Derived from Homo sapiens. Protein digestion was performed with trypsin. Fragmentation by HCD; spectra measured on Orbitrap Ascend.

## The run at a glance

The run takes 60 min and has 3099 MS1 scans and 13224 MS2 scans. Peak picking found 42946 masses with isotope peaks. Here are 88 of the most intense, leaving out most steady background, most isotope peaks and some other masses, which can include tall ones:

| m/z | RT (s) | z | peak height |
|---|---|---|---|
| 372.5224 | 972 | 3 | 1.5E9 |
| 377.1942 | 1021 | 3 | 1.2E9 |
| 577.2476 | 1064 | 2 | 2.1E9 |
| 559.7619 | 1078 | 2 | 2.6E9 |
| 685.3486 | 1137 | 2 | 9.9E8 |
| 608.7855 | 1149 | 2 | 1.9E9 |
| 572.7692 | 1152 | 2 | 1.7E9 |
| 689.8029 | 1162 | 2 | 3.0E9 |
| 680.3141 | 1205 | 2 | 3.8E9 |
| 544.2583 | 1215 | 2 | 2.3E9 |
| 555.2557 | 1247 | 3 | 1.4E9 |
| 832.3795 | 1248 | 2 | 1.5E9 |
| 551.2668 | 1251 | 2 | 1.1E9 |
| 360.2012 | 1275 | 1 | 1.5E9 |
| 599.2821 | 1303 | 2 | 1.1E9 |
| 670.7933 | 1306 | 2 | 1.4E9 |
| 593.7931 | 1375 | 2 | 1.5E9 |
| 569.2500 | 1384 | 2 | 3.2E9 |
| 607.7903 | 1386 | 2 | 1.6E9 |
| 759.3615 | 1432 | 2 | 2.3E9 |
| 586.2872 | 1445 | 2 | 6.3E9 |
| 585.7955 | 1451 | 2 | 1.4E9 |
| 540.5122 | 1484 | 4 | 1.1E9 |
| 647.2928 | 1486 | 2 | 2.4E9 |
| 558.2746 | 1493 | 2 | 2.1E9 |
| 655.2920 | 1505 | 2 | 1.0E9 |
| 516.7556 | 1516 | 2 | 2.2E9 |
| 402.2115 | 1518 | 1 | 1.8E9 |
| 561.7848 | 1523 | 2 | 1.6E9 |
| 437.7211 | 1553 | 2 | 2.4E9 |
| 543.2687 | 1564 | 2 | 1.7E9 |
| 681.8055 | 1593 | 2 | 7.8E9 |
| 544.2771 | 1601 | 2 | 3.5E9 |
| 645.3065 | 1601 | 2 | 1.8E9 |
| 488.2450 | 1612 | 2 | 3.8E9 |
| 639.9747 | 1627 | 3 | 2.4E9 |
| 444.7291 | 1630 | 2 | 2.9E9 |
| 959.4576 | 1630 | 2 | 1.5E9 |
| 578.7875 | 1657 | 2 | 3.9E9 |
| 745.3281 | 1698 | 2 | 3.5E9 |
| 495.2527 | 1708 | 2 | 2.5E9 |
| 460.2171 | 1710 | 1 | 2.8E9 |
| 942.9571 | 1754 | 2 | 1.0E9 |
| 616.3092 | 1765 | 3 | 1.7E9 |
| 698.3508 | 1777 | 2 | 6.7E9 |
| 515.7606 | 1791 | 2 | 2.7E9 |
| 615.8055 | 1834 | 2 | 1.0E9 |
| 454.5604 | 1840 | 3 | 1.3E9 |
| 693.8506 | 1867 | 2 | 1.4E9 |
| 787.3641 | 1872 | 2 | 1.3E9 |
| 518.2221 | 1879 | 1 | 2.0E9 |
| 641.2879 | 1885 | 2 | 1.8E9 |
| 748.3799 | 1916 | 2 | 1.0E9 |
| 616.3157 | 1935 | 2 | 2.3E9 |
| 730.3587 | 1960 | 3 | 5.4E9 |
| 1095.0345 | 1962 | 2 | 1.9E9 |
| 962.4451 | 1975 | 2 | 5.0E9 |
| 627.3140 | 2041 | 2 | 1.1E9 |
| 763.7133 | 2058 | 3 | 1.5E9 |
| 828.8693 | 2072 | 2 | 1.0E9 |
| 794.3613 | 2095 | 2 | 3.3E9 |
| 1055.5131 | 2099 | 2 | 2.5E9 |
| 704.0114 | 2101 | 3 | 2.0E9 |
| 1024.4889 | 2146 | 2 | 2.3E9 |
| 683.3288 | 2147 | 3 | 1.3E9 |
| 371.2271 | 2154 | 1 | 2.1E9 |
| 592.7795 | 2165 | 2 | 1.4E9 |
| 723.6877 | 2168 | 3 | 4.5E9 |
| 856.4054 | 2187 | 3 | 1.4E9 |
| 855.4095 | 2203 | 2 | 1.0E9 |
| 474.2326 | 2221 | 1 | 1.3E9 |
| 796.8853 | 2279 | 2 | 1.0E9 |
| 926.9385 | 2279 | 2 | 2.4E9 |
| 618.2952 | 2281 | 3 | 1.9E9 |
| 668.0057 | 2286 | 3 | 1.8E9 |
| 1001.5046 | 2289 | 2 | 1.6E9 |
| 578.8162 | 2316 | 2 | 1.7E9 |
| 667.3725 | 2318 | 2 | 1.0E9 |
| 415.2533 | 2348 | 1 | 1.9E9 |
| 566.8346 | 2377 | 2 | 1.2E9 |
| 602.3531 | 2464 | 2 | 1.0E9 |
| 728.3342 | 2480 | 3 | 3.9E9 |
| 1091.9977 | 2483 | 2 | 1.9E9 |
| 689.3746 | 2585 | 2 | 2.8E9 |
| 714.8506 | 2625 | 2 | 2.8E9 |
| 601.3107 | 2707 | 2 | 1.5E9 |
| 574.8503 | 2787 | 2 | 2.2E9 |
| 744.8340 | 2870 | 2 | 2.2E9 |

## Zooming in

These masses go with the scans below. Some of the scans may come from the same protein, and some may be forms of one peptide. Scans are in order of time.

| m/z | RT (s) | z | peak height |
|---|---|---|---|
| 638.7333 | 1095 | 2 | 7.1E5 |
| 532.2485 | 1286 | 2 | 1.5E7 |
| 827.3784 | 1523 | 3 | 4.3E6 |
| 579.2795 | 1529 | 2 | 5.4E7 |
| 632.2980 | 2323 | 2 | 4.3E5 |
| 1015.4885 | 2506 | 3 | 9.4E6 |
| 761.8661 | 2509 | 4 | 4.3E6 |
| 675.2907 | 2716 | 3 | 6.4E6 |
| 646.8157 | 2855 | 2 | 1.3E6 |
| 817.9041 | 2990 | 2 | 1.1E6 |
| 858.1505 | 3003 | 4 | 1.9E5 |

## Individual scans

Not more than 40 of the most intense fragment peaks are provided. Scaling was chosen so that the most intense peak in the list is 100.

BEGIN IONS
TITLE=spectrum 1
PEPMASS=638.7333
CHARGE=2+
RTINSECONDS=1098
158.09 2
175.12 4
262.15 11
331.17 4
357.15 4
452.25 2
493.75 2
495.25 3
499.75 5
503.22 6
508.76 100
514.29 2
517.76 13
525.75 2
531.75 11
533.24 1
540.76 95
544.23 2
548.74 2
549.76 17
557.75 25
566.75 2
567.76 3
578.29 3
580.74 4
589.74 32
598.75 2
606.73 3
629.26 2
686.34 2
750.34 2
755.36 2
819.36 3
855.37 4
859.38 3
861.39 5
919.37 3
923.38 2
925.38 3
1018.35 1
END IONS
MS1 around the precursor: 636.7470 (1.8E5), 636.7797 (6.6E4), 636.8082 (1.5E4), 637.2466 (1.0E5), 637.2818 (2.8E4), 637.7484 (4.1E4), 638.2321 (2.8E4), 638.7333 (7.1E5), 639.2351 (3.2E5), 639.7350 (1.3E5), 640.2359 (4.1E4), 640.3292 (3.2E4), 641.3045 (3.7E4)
Interpretation: [TMTpro]-M[Oxidation]GS[Phospho]GDS[Phospho]SR
P(correct): 0.95
Other possibilities: none found
Peak annotations: 158.09 is y1-NH3; 175.12 is y1; 262.15 is y2; 331.17 is y3-H3PO4; 452.25 is b1; 503.22 is y5-H3PO4; 578.29 is b3-H3PO4; 589.74 is precursor-H3PO4++; 606.73 is precursor-CH4SO++; 750.34 is b5-H3PO4

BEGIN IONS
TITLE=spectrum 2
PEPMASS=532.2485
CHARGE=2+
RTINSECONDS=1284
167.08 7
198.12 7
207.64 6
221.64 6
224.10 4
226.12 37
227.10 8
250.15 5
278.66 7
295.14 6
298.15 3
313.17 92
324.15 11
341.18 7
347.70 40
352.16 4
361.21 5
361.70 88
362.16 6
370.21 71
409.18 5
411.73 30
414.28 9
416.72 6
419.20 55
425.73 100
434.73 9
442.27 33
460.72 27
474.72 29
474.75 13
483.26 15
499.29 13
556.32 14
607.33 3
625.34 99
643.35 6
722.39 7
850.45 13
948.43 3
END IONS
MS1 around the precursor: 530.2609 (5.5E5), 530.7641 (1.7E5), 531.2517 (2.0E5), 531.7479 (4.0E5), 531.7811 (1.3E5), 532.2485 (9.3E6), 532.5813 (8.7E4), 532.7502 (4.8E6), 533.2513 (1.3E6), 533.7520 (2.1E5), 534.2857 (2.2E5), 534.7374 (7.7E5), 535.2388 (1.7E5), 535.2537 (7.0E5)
Interpretation: [TMTpro]-HGGS[Phospho]PQP
P(correct): 0.99
Other possibilities: none found
Peak annotations: 226.12 is y2-H2O; 227.10 is y2-NH3; 313.17 is b4-H3PO4++; 324.15 is y3-NH3; 341.18 is y3; 361.70 is b5-H3PO4++; 362.16 is b4++; 414.28 is a1; 425.73 is b6-H3PO4++; 442.27 is b1; 474.72 is b6++; 483.26 is precursor-H3PO4++; 499.29 is b2; 556.32 is b3; 625.34 is b4-H3PO4; 722.39 is b5-H3PO4; 850.45 is b6-H3PO4; 948.43 is b6

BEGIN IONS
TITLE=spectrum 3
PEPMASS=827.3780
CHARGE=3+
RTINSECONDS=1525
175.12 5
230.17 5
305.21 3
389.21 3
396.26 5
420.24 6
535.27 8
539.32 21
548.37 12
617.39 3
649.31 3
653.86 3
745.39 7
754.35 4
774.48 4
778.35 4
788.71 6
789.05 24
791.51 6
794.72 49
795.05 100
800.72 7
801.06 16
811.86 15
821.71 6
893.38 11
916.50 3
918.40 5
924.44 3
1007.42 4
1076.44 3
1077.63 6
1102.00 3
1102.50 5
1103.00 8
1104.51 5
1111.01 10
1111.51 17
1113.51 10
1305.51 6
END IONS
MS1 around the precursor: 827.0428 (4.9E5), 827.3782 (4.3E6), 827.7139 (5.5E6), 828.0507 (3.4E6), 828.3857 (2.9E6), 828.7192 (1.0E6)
Interpretation: [TMTpro]-DDNEDNS[Phospho]NDGTQPSK[TMTpro]R
P(correct): 0.99
Other possibilities: none found
Peak annotations: 175.12 is y1; 305.21 is intact tag; 396.26 is y4++; 420.24 is b1; 535.27 is b2; 539.32 is y7++; 617.39 is int. PSK[TMTpro]; 649.31 is b3; 653.86 is y9++; 745.39 is y11-H3PO4++; 774.48 is y4-NH3; 778.35 is b4; 791.51 is y4; 794.72 is precursor-H3PO4+++; 795.05 is precursor-H3PO4+++ isotope; 821.71 is precursor-NH3+++; 893.38 is b5; 924.44 is y14-H3PO4++; 1007.42 is b6; 1076.44 is b7-H3PO4; 1077.63 is y7; 1305.51 is b9-H3PO4

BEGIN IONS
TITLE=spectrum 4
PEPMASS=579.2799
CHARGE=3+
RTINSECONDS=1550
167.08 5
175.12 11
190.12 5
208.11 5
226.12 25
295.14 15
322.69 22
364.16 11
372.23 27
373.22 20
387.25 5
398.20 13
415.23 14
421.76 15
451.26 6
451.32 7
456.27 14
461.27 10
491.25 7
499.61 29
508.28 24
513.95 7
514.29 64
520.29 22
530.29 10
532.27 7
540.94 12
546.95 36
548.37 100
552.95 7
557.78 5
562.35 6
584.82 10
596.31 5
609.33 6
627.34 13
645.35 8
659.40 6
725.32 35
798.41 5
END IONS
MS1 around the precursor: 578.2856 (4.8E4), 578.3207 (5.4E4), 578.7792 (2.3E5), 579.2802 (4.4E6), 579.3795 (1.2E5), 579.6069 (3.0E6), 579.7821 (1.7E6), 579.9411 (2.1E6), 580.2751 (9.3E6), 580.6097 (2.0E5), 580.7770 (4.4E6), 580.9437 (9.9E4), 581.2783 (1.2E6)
Interpretation: not identified

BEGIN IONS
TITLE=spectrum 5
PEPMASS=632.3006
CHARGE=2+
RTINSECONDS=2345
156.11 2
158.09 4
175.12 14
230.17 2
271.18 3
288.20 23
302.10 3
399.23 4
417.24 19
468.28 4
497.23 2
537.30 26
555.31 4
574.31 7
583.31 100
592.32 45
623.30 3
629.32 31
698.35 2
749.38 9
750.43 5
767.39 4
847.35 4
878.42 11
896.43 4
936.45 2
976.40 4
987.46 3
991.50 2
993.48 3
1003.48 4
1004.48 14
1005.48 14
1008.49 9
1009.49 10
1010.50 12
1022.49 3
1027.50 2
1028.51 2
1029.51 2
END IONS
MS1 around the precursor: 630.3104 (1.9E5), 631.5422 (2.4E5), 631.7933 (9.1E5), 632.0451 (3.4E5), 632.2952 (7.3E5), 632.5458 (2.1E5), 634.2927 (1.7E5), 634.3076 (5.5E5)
Interpretation: [TMTpro]-YS[Phospho]PDELR
P(correct): 0.99
Other possibilities: none found
Peak annotations: 158.09 is y1-NH3; 175.12 is y1; 271.18 is y2-NH3; 288.20 is y2; 399.23 is y3-H2O; 417.24 is y3; 468.28 is b1; 537.30 is b2-H3PO4; 583.31 is precursor-H3PO4++; 623.30 is precursor-H2O++; 629.32 is y5; 698.35 is y6-H3PO4; 749.38 is b4-H3PO4; 847.35 is b4; 878.42 is b5-H3PO4; 976.40 is b5; 991.50 is b6-H3PO4

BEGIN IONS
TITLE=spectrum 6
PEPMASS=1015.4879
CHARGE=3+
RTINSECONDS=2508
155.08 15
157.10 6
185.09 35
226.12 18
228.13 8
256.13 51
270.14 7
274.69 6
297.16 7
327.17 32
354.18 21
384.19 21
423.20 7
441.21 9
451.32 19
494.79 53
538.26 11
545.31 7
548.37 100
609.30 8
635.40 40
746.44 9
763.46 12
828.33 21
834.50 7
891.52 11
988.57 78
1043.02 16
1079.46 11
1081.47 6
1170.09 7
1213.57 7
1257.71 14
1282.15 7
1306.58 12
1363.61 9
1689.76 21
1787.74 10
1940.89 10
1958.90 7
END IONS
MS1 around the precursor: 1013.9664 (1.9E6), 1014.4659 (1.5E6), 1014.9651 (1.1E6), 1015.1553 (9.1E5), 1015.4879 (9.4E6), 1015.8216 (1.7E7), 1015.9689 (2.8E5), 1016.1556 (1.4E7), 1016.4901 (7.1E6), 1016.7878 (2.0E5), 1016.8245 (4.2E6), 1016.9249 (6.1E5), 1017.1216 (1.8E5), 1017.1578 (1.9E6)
Interpretation: [Acetyl]-AAAAGPGAALS[Phospho]PRPC[Carbamidomethyl]DSDPATPGAQSPK[TMTpro]
P(correct): 0.98
Other possibilities: none found
Peak annotations: 155.08 is int. GP; 157.10 is a2; 185.09 is b2; 226.12 is int. AGP; 228.13 is a3; 256.13 is b3; 270.14 is int. PAT; 274.69 is y2++; 297.16 is int. AAGP; 327.17 is b4; 354.18 is int. PGAQ; 384.19 is b5; 441.21 is int. PGAQS; 451.32 is y1; 494.79 is y7++; 538.26 is b7; 545.31 is y8++; 548.37 is y2; 609.30 is b8; 635.40 is y3; 746.44 is y4-NH3; 763.46 is y4; 834.50 is y5; 891.52 is y6; 988.57 is y7; 1043.02 is y17++; 1213.57 is b13; 1257.71 is y10; 1282.15 is y23-H3PO4++; 1689.76 is b18-H3PO4; 1787.74 is b18; 1958.90 is b21-H3PO4

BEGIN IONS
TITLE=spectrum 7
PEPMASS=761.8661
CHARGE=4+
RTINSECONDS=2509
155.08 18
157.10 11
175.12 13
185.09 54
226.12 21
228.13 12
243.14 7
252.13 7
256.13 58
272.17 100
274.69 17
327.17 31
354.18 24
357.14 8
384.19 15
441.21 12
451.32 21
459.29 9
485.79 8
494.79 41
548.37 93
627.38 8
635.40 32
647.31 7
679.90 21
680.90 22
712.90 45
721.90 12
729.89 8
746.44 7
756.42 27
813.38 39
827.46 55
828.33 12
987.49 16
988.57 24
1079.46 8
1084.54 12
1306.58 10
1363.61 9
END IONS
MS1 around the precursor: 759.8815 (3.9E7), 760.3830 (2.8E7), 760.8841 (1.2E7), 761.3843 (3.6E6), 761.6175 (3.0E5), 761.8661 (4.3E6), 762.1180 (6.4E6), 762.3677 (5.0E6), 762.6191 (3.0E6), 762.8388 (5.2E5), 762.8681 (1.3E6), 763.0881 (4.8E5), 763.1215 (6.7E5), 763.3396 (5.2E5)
The same neutral mass as scan 6, in a different charge state and at about the same time. Shared peaks include scan 6's b4, b5, y1, y2, y2++, y3, y7 and y7++.
Interpretation: [Acetyl]-AAAAGPGAALS[Phospho]PRPC[Carbamidomethyl]DSDPATPGAQSPK[TMTpro]
P(correct): 0.50
Other possibilities: [Acetyl]-AAAAGPGAALSPRPC[Carbamidomethyl]DSDPAT[Phospho]PGAQSPK[TMTpro] (confidence 0.25); [Acetyl]-AAAAGPGAALSPRPC[Carbamidomethyl]DS[Phospho]DPATPGAQSPK[TMTpro] (confidence 0.15)
Peak annotations (top candidate): 155.08 is int. GP; 157.10 is a2; 185.09 is b2; 226.12 is int. AGP; 228.13 is a3; 256.13 is b3; 274.69 is y2++; 327.17 is b4; 354.18 is int. PGAQ; 384.19 is b5; 441.21 is int. PGAQS; 451.32 is y1; 485.79 is y7-H2O++; 494.79 is y7++; 548.37 is y2; 635.40 is y3; 746.44 is y4-NH3; 988.57 is y7

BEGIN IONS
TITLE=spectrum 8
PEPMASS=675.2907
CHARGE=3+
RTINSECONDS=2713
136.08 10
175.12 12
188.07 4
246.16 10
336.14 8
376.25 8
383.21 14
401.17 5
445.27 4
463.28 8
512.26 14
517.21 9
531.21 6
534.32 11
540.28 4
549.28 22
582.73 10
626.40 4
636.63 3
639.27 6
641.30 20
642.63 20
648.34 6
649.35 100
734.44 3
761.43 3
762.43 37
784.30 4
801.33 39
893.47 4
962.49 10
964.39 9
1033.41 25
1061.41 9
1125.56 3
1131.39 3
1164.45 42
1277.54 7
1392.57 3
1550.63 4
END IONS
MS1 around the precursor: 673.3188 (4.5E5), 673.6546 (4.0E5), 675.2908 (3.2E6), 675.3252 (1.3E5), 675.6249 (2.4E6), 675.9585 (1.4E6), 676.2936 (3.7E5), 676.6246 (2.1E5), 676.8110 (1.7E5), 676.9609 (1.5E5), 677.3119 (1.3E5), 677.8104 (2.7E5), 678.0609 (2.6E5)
Interpretation: [TMTpro]-ASADLMS[Phospho]YC[Carbamidomethyl]EEHAR
P(correct): 0.99
Other possibilities: none found
Peak annotations: 136.08 is immonium Y; 175.12 is y1; 246.16 is y2; 376.25 is b1; 383.21 is y3; 401.17 is y6++; 445.27 is b2-H2O; 463.28 is b2; 512.26 is y4; 517.21 is y8-H3PO4++; 534.32 is b3; 582.73 is y9-H3PO4++; 639.27 is y10-H3PO4++; 641.30 is y5; 642.63 is precursor-H3PO4+++; 649.35 is b4; 734.44 is a5; 762.43 is b5; 784.30 is y6-NH3; 801.33 is y6; 893.47 is b6; 962.49 is b7-H3PO4; 964.39 is y7; 1033.41 is y8-H3PO4; 1125.56 is b8-H3PO4; 1131.39 is y8; 1164.45 is y9-H3PO4; 1277.54 is y10-H3PO4; 1392.57 is y11-H3PO4; 1550.63 is y13-H3PO4

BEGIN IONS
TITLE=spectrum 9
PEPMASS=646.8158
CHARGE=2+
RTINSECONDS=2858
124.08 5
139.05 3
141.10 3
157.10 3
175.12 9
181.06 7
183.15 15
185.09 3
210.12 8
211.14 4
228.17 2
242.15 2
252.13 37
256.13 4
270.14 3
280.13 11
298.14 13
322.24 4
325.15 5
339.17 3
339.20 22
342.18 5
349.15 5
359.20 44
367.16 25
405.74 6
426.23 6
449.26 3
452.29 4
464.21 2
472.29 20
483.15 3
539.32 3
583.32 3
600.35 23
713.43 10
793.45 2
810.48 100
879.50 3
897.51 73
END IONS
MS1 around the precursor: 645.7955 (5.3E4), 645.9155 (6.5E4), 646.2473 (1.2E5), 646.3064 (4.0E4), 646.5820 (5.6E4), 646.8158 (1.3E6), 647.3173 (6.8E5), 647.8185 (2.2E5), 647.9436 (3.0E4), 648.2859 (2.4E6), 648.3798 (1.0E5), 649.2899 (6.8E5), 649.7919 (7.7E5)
Interpretation: [Acetyl]-SS[Phospho]VSPIQIPSR
P(correct): 0.65
Other possibilities: [Acetyl]-S[Phospho]SVSPIQIPSR (confidence 0.30)
Peak annotations (top candidate): 157.10 is int. SP-CO; 175.12 is y1; 183.15 is int. PI-CO; 185.09 is int. SP; 211.14 is int. PI; 242.15 is int. IQ; 298.14 is b3-H3PO4; 339.20 is int. PIQ; 342.18 is y3-NH3; 359.20 is y3; 405.74 is y7++; 426.23 is int. SPIQ; 449.26 is y8++; 452.29 is int. PIQI; 472.29 is y4; 483.15 is b4; 583.32 is y5-NH3; 600.35 is y5; 713.43 is y6; 793.45 is y7-NH3; 810.48 is y7; 879.50 is y8-H2O; 897.51 is y8

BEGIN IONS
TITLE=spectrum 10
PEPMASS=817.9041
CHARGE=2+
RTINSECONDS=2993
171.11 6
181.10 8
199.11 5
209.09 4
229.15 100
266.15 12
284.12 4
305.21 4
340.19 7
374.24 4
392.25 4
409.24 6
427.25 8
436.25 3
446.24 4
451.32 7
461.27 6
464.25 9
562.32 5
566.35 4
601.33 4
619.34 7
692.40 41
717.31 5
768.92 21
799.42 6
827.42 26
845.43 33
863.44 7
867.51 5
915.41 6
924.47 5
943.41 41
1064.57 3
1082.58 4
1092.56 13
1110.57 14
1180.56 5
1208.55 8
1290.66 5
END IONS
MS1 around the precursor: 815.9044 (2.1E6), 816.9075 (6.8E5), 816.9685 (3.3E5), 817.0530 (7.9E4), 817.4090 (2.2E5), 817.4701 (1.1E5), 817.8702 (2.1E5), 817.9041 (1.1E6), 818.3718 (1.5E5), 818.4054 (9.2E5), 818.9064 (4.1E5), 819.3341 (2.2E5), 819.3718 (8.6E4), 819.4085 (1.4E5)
Interpretation: [TMTpro]-SS[Phospho]TGPEPPAPTPL
P(correct): 0.75
Other possibilities: [TMTpro]-SST[Phospho]GPEPPAPTPL (confidence 0.20)
Peak annotations (top candidate): 171.11 is int. PT-CO; 181.10 is int. PT-H2O; 199.11 is int. PT; 229.15 is y2; 266.15 is int. PPA; 284.12 is int. GPE; 305.21 is intact tag; 392.25 is b1; 409.24 is y4-H2O; 427.25 is y4; 461.27 is b2-H3PO4; 464.25 is int. PPAPT; 562.32 is b3-H3PO4; 619.34 is b4-H3PO4; 692.40 is y7; 717.31 is b4; 845.43 is b6-H3PO4; 915.41 is a6; 943.41 is b6; 1110.57 is b9-H3PO4; 1180.56 is a9; 1208.55 is b9

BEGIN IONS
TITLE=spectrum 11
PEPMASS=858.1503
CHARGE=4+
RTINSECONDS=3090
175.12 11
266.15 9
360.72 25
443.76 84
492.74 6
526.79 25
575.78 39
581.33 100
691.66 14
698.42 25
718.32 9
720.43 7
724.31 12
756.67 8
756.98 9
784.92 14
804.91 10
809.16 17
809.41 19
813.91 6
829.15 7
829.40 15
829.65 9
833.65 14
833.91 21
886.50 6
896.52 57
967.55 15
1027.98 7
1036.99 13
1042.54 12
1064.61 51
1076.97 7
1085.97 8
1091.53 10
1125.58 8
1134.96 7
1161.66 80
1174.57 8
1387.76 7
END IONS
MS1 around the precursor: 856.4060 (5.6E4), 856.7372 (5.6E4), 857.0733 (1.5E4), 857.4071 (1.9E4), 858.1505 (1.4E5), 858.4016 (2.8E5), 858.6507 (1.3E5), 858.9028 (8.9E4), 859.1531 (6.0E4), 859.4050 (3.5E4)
Interpretation: [TMTpro]-SATRPS[Phospho]PS[Phospho]PERSS[Phospho]TGPEPPAPTPLLAER
P(correct): 0.35
Other possibilities: [TMTpro]-SATRPS[Phospho]PS[Phospho]PERS[Phospho]STGPEPPAPTPLLAER (confidence 0.35); [TMTpro]-SATRPS[Phospho]PS[Phospho]PERSST[Phospho]GPEPPAPTPLLAER (confidence 0.15)
Peak annotations (top candidate): 175.12 is y1; 266.15 is int. PPA; 360.72 is b4++; 443.76 is b6-H3PO4++; 492.74 is b6++; 575.78 is b8-H3PO4++; 581.33 is y11++; 698.42 is y6; 720.43 is b4; 756.98 is b17+++; 833.65 is precursor-H3PO4++++; 833.91 is precursor-H3PO4++++ isotope; 886.50 is b6-H3PO4; 896.52 is y8; 967.55 is y9; 1042.54 is y20-H3PO4++; 1064.61 is y10; 1085.97 is b17-H3PO4++; 1091.53 is y20++; 1134.96 is b17++; 1161.66 is y11; 1174.57 is y22-H3PO4++; 1387.76 is y13

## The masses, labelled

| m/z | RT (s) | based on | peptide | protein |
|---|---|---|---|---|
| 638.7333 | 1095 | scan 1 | [TMTpro]-M[Oxidation]GS[Phospho]GDS[Phospho]SR | PHF10 |
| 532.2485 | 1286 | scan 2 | [TMTpro]-HGGS[Phospho]PQP | SRRM2 |
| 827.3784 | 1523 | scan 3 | [TMTpro]-DDNEDNS[Phospho]NDGTQPSK[TMTpro]R | PHF10 |
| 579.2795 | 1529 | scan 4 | unlabelled | - |
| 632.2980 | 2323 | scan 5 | [TMTpro]-YS[Phospho]PDELR | PHF10 |
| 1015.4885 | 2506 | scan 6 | [Acetyl]-AAAAGPGAALS[Phospho]PRPC[Carbamidomethyl]DSDPATPGAQSPK[TMTpro] | PHF10 |
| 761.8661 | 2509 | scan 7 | [Acetyl]-AAAAGPGAALS[Phospho]PRPC[Carbamidomethyl]DSDPATPGAQSPK[TMTpro] (site uncertain) | PHF10 |
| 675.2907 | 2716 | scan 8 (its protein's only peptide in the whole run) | [TMTpro]-ASADLMS[Phospho]YC[Carbamidomethyl]EEHAR | GNG12 (rests on one peptide) |
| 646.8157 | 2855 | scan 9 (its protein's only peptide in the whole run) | [Acetyl]-SS[Phospho]VSPIQIPSR (site uncertain) | LONP2 (rests on one peptide) |
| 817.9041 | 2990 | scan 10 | [TMTpro]-SS[Phospho]TGPEPPAPTPL (site uncertain) | SRRM2 |
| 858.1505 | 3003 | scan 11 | [TMTpro]-SATRPS[Phospho]PS[Phospho]PERSS[Phospho]TGPEPPAPTPLLAER (site uncertain) | SRRM2 |

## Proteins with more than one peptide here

- Scans 1, 3, 5, 6 and 7: 4 peptides of PHD finger protein 10 (PHF10, Q8WUB8). These scans cover residues 2-45, 48-55 and 269-275 of its 498 residues.
- Scans 2, 10 and 11: 3 peptides of Serine/arginine repetitive matrix protein 2 (SRRM2, Q9UQ35). These scans cover residues 346-380 of its 2752 residues.